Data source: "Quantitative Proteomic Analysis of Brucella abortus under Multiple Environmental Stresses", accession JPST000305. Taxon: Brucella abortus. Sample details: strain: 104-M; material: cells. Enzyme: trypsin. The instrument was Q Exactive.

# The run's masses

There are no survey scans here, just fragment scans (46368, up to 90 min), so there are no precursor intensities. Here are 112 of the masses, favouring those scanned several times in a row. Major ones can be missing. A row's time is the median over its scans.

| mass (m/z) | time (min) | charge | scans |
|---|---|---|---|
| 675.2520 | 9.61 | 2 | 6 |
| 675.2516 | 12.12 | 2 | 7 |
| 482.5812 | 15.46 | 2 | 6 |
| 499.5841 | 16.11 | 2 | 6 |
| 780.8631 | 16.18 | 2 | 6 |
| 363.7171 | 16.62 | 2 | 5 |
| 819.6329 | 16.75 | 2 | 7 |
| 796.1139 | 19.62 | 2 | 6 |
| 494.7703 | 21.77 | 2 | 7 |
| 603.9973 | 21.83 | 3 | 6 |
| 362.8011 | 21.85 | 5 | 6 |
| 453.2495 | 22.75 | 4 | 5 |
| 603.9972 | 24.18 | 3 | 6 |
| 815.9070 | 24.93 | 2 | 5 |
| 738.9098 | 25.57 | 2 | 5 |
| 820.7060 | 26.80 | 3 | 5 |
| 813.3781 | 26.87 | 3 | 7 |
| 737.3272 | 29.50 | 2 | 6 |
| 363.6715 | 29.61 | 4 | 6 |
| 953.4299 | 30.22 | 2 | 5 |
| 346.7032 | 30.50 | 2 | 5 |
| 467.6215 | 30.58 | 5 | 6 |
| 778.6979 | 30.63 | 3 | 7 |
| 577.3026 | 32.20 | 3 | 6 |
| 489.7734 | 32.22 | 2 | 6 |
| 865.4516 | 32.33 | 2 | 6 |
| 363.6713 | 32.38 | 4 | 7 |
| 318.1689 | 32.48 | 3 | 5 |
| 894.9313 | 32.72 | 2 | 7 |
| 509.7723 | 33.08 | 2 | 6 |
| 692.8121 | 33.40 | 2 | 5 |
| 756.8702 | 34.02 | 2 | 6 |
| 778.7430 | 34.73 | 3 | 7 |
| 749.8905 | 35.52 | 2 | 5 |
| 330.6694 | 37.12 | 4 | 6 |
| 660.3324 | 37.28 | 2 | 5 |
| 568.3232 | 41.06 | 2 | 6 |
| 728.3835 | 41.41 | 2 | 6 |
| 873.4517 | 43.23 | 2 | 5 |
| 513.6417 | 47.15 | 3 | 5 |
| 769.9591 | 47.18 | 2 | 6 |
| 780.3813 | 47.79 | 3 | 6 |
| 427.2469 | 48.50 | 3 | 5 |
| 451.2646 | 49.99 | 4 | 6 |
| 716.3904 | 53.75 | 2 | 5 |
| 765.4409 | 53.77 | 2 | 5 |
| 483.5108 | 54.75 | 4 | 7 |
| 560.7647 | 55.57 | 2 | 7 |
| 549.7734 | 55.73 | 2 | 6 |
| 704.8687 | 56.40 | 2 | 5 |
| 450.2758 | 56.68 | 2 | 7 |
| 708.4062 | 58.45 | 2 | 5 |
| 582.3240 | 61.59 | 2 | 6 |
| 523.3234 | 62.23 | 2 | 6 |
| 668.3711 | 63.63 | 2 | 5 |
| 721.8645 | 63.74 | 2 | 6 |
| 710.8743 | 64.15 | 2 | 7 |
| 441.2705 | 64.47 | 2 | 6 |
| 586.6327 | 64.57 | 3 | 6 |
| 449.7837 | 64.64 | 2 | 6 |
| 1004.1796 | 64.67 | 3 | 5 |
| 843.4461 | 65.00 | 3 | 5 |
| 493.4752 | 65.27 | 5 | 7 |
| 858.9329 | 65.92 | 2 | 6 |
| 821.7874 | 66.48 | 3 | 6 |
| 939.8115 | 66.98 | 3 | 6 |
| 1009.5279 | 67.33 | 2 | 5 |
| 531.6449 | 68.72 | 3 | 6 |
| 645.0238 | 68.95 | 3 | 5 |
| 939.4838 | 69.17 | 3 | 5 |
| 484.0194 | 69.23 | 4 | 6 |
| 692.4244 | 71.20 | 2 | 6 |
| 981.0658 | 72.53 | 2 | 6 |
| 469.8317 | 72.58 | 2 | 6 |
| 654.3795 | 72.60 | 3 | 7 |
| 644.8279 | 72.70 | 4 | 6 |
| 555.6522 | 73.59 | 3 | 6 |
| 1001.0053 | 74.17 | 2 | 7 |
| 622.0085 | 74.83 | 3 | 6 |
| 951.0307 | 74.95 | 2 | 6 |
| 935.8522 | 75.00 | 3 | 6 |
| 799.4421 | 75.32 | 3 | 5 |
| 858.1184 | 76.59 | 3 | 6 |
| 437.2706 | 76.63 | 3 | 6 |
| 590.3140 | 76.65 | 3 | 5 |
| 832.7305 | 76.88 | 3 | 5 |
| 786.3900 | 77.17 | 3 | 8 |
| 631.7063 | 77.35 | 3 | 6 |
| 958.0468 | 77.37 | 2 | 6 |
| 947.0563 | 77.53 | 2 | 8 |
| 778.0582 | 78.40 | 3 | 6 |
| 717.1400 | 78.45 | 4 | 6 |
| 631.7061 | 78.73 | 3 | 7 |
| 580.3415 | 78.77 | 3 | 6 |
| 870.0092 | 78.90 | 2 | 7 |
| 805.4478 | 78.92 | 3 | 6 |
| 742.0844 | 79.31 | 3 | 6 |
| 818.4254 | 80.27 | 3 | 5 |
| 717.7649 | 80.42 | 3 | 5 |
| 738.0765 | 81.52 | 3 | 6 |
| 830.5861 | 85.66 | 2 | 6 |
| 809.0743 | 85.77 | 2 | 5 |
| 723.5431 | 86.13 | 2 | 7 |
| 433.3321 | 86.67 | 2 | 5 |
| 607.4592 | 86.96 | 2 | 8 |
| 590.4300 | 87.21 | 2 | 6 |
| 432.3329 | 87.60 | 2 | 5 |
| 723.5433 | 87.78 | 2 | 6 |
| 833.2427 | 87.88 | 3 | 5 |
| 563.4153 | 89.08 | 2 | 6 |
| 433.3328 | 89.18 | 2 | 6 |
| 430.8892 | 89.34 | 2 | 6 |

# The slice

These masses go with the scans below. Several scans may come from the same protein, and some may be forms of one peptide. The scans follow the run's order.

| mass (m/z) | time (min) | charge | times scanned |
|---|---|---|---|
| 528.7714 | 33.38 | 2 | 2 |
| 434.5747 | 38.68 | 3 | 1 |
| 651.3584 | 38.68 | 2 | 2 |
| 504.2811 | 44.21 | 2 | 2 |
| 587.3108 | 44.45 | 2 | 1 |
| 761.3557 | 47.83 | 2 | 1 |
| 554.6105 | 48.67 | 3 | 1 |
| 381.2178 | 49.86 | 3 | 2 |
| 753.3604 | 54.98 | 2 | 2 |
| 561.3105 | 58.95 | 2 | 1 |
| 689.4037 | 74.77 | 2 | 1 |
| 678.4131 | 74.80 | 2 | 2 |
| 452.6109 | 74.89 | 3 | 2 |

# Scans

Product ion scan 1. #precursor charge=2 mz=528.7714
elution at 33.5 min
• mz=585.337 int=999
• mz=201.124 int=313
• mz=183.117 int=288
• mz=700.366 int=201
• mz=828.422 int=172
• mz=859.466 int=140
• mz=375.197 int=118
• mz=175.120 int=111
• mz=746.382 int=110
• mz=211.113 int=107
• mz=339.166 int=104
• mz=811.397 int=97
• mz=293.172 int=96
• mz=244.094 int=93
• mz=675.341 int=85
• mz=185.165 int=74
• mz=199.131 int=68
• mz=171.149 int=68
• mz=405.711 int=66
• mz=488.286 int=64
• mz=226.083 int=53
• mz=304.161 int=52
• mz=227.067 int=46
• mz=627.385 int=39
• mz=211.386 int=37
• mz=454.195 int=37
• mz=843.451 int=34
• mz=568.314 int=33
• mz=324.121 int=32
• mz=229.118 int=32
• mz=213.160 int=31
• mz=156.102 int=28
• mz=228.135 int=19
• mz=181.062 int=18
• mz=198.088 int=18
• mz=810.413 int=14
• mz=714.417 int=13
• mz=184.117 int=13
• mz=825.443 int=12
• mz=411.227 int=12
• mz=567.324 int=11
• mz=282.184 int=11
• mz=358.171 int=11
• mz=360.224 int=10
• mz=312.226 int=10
Match: EVQDPLAER, high
Source protein: Chaperone protein ClpB (clpB, Q57B27)
Peak identities: {"175.120": "y1", "201.124": "a2", "228.135": "internal-VQ", "229.118": "b2", "244.094": "internal-QD", "282.184": "internal-PLA", "293.172": "y5++", "304.161": "y2", "339.166": "b3-H2O", "358.171": "y3-NH3", "375.197": "y3", "405.711": "y7-H2O++", "411.227": "internal-PLAE", "454.195": "b4-H2O", "488.286": "y4", "567.324": "y5-H2O", "568.314": "y5-NH3", "585.337": "y5", "700.366": "y6", "810.413": "y7-H2O", "811.397": "y7-NH3", "828.422": "y7"}

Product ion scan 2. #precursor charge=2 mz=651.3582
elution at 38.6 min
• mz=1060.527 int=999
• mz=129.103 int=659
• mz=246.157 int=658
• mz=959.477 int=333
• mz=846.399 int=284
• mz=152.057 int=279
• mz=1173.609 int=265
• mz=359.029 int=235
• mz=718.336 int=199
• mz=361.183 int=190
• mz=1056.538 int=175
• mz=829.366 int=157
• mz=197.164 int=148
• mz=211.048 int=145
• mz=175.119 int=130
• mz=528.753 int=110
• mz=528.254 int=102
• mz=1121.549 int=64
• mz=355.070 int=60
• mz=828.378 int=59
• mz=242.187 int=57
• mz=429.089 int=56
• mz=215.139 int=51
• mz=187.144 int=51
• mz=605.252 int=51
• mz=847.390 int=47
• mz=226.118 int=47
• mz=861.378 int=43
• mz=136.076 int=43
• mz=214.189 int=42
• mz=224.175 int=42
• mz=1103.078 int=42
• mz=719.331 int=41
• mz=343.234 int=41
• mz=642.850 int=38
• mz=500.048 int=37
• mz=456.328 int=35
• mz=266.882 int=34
Match: KITLQLEDDAR, high
Source protein: Chaperone protein ClpB (clpB, Q57B27)
Peak identities: {"175.119": "y1", "187.144": "internal-IT-CO", "214.189": "a2", "215.139": "internal-IT", "224.175": "b2-H2O", "242.187": "b2", "246.157": "y2", "343.234": "b3", "361.183": "y3", "605.252": "y5", "642.850": "prec-NH3++", "718.336": "y6", "828.378": "y7-H2O", "829.366": "y7-NH3", "846.399": "y7", "959.477": "y8", "1060.527": "y9", "1173.609": "y10"}

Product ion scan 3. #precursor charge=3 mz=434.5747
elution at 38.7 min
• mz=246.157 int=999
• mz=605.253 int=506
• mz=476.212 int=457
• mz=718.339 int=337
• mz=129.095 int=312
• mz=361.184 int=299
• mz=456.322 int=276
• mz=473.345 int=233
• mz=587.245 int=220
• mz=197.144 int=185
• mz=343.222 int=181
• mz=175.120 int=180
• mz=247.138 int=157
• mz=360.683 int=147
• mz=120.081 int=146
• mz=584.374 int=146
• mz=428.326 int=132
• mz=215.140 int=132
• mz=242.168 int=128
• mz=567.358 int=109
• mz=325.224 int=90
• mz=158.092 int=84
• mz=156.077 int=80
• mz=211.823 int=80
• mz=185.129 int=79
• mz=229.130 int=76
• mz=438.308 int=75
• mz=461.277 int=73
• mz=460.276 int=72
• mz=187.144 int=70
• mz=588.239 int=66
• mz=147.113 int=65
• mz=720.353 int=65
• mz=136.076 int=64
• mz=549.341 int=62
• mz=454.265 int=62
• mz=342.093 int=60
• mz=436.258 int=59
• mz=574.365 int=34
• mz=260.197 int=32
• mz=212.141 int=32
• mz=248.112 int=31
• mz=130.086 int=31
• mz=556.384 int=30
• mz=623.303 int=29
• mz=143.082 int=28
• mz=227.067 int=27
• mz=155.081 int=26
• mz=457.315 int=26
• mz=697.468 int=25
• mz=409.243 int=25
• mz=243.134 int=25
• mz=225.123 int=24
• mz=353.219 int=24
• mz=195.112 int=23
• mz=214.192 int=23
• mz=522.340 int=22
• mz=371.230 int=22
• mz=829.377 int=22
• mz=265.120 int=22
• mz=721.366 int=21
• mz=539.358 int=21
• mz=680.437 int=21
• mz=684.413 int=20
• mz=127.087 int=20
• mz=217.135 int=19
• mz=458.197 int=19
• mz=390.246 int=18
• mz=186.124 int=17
The same neutral mass as scan 2, in a different charge state and at about the same time. Shared peaks include that scan's y1, y2, y3, y5 and y6.
Match: KITLQLEDDAR, high
Source protein: Chaperone protein ClpB (clpB, Q57B27)
Peak identities: {"158.092": "y1-NH3", "175.120": "y1", "187.144": "internal-IT-CO", "214.192": "a2", "215.140": "internal-IT", "225.123": "internal-LE-H2O", "229.130": "y2-NH3", "243.134": "internal-LE", "246.157": "y2", "325.224": "b3-H2O", "361.184": "y3", "428.326": "a4", "438.308": "b4-H2O", "456.322": "b4", "458.197": "y4-H2O", "476.212": "y4", "556.384": "a5", "567.358": "b5-NH3", "584.374": "b5", "587.245": "y5-H2O", "605.253": "y5", "680.437": "b6-NH3", "697.468": "b6", "718.339": "y6", "829.377": "y7-NH3"}

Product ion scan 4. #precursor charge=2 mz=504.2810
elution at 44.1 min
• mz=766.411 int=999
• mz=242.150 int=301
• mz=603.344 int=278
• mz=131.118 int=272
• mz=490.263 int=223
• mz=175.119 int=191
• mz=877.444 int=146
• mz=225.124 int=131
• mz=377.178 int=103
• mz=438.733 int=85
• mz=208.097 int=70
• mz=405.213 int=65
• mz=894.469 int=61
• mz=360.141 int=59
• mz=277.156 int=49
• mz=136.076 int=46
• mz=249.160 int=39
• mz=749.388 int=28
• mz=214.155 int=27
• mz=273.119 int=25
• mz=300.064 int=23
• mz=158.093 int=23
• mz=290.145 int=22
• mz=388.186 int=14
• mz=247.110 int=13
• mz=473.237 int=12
Match: LQYLLSDR, high
Source protein: Chaperone protein ClpB (clpB, Q57B27)
Peak identities: {"136.076": "immonium Y", "158.093": "y1-NH3", "175.119": "y1", "214.155": "a2", "225.124": "b2-NH3", "242.150": "b2", "249.160": "internal-YL-CO", "273.119": "y2-NH3", "277.156": "internal-YL", "290.145": "y2", "377.178": "y3", "388.186": "b3-NH3", "405.213": "b3", "438.733": "y7-H2O++", "473.237": "y4-NH3", "490.263": "y4", "603.344": "y5", "749.388": "y6-NH3", "766.411": "y6", "877.444": "y7-NH3", "894.469": "y7"}

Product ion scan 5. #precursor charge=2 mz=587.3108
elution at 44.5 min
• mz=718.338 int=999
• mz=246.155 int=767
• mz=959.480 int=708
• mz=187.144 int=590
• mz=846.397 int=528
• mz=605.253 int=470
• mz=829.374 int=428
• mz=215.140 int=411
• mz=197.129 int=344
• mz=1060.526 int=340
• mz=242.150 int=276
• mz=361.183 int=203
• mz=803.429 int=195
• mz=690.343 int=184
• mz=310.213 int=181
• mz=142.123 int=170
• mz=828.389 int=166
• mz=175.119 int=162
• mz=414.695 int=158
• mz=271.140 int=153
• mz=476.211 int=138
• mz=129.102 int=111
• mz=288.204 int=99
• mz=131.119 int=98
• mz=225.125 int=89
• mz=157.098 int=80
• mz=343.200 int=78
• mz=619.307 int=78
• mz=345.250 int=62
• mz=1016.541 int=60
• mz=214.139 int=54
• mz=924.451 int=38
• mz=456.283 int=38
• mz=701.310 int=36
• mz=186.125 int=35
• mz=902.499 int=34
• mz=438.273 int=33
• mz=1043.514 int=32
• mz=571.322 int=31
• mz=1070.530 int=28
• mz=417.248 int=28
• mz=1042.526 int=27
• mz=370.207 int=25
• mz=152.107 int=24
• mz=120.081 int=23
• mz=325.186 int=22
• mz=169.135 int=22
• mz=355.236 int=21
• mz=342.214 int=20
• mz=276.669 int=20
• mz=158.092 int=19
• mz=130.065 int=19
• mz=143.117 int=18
Against scan 2, this peptide measures about 128.09 Da lighter. Shared peaks include scan 2's y1, y2, y3, y5, y6, y7, y8 and y9. Moved by the same mass: scan 2's b3 to 215.140 (b2 here).
Match: ITLQLEDDAR, high
Source protein: Chaperone protein ClpB (clpB, Q57B27)
Peak identities: {"158.092": "y1-NH3", "175.119": "y1", "187.144": "a2", "197.129": "b2-H2O", "215.140": "b2", "242.150": "internal-LQ", "246.155": "y2", "310.213": "b3-H2O", "325.186": "internal-TLQ-H2O", "343.200": "internal-TLQ", "355.236": "internal-LQL", "361.183": "y3", "414.695": "y7-H2O++", "438.273": "b4-H2O", "456.283": "b4", "476.211": "y4", "605.253": "y5", "701.310": "y6-NH3", "718.338": "y6", "828.389": "y7-H2O", "829.374": "y7-NH3", "846.397": "y7", "959.480": "y8", "1042.526": "y9-H2O", "1060.526": "y9"}
Probably mixed in: GVNVLASDELR [z=2] - b2 157.098, b3 271.140, y2 288.204, b4 370.207, y3 417.248, y5 619.307, y6 690.343, y7 803.429, y8 902.499, y9 1016.541

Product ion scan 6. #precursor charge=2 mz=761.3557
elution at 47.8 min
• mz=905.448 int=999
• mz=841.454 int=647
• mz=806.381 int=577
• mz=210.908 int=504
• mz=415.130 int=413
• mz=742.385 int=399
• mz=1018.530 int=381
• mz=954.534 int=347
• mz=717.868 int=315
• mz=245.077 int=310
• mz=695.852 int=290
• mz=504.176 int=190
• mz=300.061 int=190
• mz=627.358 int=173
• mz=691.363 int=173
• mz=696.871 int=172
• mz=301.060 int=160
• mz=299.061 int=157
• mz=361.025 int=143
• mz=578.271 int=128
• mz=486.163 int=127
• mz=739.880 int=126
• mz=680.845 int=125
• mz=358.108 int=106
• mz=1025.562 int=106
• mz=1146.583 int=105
Match: EDMGAIVDIQM[+15.9949]QR, high
Source protein: Chaperone protein ClpB (clpB, Q57B27)
Peak identities: {"245.077": "b2", "358.108": "b3-H2O", "415.130": "b4-H2O", "486.163": "b5-H2O", "504.176": "b5", "578.271": "y4", "627.358": "y5-CH4SO", "691.363": "y5", "742.385": "y6-CH4SO", "806.381": "y6", "841.454": "y7-CH4SO", "905.448": "y7", "954.534": "y8-CH4SO", "1018.530": "y8", "1146.583": "y10"}

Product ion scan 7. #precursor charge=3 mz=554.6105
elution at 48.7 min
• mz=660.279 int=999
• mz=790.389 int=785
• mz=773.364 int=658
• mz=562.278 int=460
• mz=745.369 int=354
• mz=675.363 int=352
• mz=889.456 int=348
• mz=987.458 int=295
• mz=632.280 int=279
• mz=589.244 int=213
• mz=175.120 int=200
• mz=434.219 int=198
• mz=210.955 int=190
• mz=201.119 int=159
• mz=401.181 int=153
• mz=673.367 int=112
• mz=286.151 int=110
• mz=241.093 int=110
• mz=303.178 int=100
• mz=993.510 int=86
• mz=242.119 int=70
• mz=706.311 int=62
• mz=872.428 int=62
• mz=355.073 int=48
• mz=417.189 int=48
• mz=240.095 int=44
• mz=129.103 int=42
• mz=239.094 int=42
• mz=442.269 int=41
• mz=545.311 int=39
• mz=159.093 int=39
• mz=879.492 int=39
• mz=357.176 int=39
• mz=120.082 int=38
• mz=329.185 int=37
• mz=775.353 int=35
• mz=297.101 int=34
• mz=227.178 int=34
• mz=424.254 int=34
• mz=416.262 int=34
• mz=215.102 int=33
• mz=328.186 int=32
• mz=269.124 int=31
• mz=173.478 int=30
Match: REDMGAIVDIQMQR, high
Source protein: Chaperone protein ClpB (clpB, Q57B27)
Peak identities: {"175.120": "y1", "215.102": "internal-VD", "269.124": "b2-NH3", "286.151": "b2", "303.178": "y2", "328.186": "internal-IVD", "357.176": "internal-DIQ", "401.181": "b3", "417.189": "y3-NH3", "434.219": "y3", "562.278": "y4", "589.244": "b5", "632.280": "a6", "660.279": "b6", "675.363": "y5", "745.369": "a7", "773.364": "b7", "790.389": "y6", "872.428": "b8", "889.456": "y7", "987.458": "b9"}

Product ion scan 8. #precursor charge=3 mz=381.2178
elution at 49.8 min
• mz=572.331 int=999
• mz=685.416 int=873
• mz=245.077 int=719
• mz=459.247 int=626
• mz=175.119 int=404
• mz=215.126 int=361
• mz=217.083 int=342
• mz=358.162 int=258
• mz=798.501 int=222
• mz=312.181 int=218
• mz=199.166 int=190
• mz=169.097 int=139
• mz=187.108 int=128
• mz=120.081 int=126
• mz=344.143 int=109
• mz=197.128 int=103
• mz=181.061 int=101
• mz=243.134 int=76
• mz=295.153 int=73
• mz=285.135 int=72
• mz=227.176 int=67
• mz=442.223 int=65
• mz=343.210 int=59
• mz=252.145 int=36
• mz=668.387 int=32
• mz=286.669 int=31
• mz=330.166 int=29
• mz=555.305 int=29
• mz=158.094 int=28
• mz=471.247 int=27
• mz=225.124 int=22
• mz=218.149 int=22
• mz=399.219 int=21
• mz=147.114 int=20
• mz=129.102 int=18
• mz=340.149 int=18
Match: VDEIILFHR, high
Source protein: Chaperone protein ClpB (clpB, Q57B27)
Peak identities: {"120.081": "immonium F", "158.094": "y1-NH3", "175.119": "y1", "187.108": "a2", "217.083": "internal-DE-CO", "225.124": "internal-EI-H2O", "227.176": "internal-II", "243.134": "internal-EI", "245.077": "internal-DE", "285.135": "internal-FH", "286.669": "y4++", "295.153": "y2-NH3", "312.181": "y2", "340.149": "internal-DEI-H2O", "343.210": "y5++", "344.143": "b3", "358.162": "internal-DEI", "442.223": "y3-NH3", "459.247": "y3", "471.247": "internal-DEII", "555.305": "y4-NH3", "572.331": "y4", "668.387": "y5-NH3", "685.416": "y5", "798.501": "y6"}

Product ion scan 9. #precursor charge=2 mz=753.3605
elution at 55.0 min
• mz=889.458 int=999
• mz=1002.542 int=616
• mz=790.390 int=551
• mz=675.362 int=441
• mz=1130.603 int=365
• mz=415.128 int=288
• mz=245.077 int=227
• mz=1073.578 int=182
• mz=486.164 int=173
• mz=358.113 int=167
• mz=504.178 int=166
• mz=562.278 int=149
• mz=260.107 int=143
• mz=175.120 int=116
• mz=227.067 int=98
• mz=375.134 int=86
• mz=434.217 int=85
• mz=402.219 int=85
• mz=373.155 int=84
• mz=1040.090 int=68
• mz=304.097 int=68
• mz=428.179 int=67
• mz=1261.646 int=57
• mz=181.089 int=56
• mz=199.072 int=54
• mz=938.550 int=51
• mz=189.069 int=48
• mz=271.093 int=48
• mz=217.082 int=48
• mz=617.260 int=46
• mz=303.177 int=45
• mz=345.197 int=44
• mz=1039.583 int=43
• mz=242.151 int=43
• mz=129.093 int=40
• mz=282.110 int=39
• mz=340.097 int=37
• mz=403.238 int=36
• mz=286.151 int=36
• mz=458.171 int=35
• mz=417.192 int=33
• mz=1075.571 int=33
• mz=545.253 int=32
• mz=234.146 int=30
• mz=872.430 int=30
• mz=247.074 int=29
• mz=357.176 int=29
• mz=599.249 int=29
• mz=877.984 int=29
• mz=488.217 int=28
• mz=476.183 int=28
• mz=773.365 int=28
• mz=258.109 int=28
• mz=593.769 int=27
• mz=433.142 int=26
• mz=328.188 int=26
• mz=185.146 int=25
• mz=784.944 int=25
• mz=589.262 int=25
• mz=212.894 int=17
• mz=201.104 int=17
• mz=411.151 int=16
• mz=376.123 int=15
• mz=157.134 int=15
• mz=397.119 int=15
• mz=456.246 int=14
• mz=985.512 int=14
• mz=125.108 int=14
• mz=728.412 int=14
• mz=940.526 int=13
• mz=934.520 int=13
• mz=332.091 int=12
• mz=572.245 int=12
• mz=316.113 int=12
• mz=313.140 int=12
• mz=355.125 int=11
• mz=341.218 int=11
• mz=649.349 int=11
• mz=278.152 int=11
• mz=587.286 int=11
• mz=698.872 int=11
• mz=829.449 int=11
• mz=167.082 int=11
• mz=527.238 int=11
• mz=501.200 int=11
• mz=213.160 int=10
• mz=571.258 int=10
Compared with scan 6, this peptide measures about 15.99 Da lighter. The peaks in common include that scan's b2 and b5. Shifted by that mass: that scan's y4 to 562.278, y5 to 675.362, y6 to 790.390, y7 to 889.458, y8 to 1002.542.
Match: EDMGAIVDIQMQR, high
Source protein: Chaperone protein ClpB (clpB, Q57B27)
Peak identities: {"175.120": "y1", "189.069": "internal-MG", "213.160": "internal-IV", "217.082": "a2", "227.067": "b2-H2O", "242.151": "internal-IQ", "245.077": "b2", "247.074": "internal-DM", "260.107": "internal-QM", "286.151": "y2-NH3", "303.177": "y2", "304.097": "internal-DMG", "328.188": "internal-IVD", "341.218": "internal-GAIV", "357.176": "internal-DIQ", "358.113": "b3-H2O", "375.134": "internal-DMGA", "376.123": "b3", "415.128": "b4-H2O", "417.192": "y3-NH3", "433.142": "b4", "434.217": "y3", "456.246": "internal-VDIQ", "476.183": "a5", "486.164": "b5-H2O", "488.217": "internal-DIQM", "504.178": "b5", "545.253": "y4-NH3", "562.278": "y4", "589.262": "a6", "599.249": "b6-H2O", "617.260": "b6", "675.362": "y5", "773.365": "y6-NH3", "790.390": "y6", "872.430": "y7-NH3", "889.458": "y7", "985.512": "y8-NH3", "1002.542": "y8", "1073.578": "y9", "1130.603": "y10", "1261.646": "y11"}

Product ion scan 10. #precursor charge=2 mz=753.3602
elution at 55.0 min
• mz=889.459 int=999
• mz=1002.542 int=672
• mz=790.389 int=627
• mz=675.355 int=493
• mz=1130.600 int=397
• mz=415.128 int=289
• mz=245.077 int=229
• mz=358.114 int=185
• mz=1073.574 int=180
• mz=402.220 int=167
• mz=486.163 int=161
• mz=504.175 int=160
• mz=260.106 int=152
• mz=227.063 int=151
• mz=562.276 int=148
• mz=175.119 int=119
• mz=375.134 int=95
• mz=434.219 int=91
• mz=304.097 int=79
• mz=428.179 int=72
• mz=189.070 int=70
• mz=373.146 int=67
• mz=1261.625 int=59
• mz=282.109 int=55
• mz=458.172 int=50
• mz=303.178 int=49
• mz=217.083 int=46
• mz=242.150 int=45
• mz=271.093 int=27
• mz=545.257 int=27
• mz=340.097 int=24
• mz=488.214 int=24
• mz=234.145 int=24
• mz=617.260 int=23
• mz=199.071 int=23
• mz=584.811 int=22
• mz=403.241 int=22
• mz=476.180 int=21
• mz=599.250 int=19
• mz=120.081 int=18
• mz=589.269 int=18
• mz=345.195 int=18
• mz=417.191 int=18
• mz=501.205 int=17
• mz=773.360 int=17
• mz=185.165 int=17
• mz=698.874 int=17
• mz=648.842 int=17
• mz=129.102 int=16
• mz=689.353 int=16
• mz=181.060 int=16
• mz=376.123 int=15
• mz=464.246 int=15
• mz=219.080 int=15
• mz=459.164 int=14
Same precursor as scan 9 and at about the same time. Recurring here: scan 9's y4, y5, y6, y7, y8, y9, y10 and y11.
Match: EDMGAIVDIQMQR, high
Source protein: Chaperone protein ClpB (clpB, Q57B27)
Peak identities: {"175.119": "y1", "189.070": "internal-MG", "217.083": "a2", "227.063": "b2-H2O", "242.150": "internal-IQ", "245.077": "b2", "260.106": "internal-QM", "303.178": "y2", "304.097": "internal-DMG", "375.134": "internal-DMGA", "376.123": "b3", "415.128": "b4-H2O", "417.191": "y3-NH3", "434.219": "y3", "476.180": "a5", "486.163": "b5-H2O", "488.214": "internal-DIQM", "504.175": "b5", "545.257": "y4-NH3", "562.276": "y4", "589.269": "a6", "599.250": "b6-H2O", "617.260": "b6", "675.355": "y5", "773.360": "y6-NH3", "790.389": "y6", "889.459": "y7", "1002.542": "y8", "1073.574": "y9", "1130.600": "y10", "1261.625": "y11"}

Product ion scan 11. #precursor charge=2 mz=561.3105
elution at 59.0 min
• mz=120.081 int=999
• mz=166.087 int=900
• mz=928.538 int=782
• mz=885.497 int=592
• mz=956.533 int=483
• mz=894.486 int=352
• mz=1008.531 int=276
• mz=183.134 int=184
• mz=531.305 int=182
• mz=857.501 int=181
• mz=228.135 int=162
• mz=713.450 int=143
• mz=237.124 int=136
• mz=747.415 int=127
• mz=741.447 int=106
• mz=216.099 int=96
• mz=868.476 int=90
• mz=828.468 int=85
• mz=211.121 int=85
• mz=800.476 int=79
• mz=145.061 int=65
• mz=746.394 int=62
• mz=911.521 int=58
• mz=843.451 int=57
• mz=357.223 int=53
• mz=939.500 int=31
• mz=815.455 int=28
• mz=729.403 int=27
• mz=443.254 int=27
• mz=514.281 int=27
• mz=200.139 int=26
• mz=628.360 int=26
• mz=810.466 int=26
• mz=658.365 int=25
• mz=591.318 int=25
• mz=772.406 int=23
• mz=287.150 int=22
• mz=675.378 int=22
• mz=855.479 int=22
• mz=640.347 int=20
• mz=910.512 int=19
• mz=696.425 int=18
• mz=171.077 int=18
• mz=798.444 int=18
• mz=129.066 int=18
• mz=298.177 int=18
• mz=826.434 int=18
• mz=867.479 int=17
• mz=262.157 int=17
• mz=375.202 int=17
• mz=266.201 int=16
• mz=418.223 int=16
Match: LNFRPISGAF, high
Source protein: Chaperone protein ClpB (clpB, Q57B27)
Peak identities: {"120.081": "immonium F", "129.066": "internal-GA", "145.061": "internal-SG", "166.087": "y1", "200.139": "a2", "216.099": "internal-SGA", "228.135": "b2", "237.124": "y2", "298.177": "internal-PIS", "375.202": "b3", "418.223": "internal-NFR", "443.254": "b8++", "514.281": "b4-NH3", "531.305": "b4", "591.318": "y6", "628.360": "b5", "713.450": "a6", "729.403": "y7-H2O", "741.447": "b6", "747.415": "y7", "800.476": "a7", "810.466": "b7-H2O", "828.468": "b7", "857.501": "a8", "867.479": "b8-H2O", "868.476": "b8-NH3", "885.497": "b8", "894.486": "y8", "928.538": "a9", "939.500": "b9-NH3", "956.533": "b9", "1008.531": "y9"}

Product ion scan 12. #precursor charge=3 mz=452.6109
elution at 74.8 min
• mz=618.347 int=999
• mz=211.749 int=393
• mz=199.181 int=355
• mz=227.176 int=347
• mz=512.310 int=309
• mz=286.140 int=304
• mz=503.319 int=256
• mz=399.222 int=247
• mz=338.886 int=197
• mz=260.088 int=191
Match: ILLGDILDGSLVK, fairly high
Source protein: Chaperone protein ClpB (clpB, Q57B27)
Peak identities: {"199.181": "a2", "227.176": "b2", "260.088": "internal-DGS", "286.140": "internal-LGD", "399.222": "internal-LLGD", "503.319": "y5", "512.310": "b5", "618.347": "y6"}

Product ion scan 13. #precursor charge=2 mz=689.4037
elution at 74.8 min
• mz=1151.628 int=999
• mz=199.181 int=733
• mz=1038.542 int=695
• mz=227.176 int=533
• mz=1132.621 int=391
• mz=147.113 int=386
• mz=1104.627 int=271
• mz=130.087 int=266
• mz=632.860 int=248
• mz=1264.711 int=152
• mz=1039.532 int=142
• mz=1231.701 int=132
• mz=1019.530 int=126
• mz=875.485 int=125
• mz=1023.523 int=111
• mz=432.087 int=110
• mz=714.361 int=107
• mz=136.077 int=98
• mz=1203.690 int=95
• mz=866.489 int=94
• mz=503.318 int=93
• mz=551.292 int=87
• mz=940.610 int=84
Match: ILLGDILDGSLVK plus a sodium ion in place of a proton (+21.982 Da), site not determined, fairly high
Source protein: Chaperone protein ClpB (clpB, Q57B27)
Peak identities: {"130.087": "y1-NH3", "147.113": "y1", "199.181": "a2", "227.176": "b2", "503.318": "y5", "632.860": "y12++", "866.489": "y8", "875.485": "b8", "1019.530": "b10", "1038.542": "y10", "1104.627": "a11", "1132.621": "b11", "1151.628": "y11", "1203.690": "a12", "1231.701": "b12", "1264.711": "y12"}

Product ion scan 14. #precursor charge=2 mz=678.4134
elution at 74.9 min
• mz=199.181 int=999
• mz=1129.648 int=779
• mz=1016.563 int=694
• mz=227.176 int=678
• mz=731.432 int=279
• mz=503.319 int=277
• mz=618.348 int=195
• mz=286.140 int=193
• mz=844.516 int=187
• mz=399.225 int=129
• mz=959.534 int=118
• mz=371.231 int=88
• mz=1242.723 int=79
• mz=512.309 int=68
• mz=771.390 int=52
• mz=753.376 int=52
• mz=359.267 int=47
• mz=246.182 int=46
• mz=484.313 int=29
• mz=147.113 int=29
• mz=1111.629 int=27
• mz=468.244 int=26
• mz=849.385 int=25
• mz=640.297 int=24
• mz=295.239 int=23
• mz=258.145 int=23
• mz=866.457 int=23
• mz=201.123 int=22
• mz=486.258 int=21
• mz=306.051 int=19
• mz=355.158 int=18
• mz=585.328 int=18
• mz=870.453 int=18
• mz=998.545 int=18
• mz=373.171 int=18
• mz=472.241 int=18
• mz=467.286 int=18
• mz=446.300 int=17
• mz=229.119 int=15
The same neutral mass as scan 12, at another charge and at about the same time. Shared peaks include scan 12's b2, b5, y5 and y6.
Match: ILLGDILDGSLVK, high
Source protein: Chaperone protein ClpB (clpB, Q57B27)
Peak identities: {"147.113": "y1", "199.181": "a2", "201.123": "internal-SL", "227.176": "b2", "229.119": "internal-DI", "246.182": "y2", "258.145": "internal-GSL", "286.140": "internal-LGD", "359.267": "y3", "373.171": "internal-LDGS", "399.225": "internal-LLGD", "446.300": "y4", "484.313": "a5", "503.319": "y5", "512.309": "b5", "618.348": "y6", "731.432": "y7", "844.516": "y8", "959.534": "y9", "998.545": "y10-H2O", "1016.563": "y10", "1111.629": "y11-H2O", "1129.648": "y11", "1242.723": "y12"}

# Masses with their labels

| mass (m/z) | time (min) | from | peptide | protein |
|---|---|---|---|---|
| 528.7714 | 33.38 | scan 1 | EVQDPLAER | clpB |
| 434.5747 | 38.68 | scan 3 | KITLQLEDDAR | clpB |
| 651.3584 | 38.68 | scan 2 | KITLQLEDDAR | clpB |
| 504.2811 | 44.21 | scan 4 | LQYLLSDR | clpB |
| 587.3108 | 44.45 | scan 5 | ITLQLEDDAR | clpB |
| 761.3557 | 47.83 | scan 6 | EDMGAIVDIQM[+15.9949]QR | clpB |
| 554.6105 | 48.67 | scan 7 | REDMGAIVDIQMQR | clpB |
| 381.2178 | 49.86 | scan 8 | VDEIILFHR | clpB |
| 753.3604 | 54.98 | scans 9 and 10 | EDMGAIVDIQMQR | clpB |
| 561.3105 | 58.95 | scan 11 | LNFRPISGAF | clpB |
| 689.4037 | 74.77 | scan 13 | ILLGDILDGSLVK + a sodium ion in place of a proton (+21.982 Da) (site open) | clpB |
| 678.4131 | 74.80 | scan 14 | ILLGDILDGSLVK | clpB |
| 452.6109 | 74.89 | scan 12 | ILLGDILDGSLVK | clpB |

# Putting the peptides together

- Scans 1, 2, 3, 4, 5, 6, 7, 8, 9, 10, 11, 12, 13 and 14: 9 peptides of Chaperone protein ClpB (clpB, Q57B27). These scans cover residues 757-765, 768-800, 824-845 and 853-862 of its 874 residues.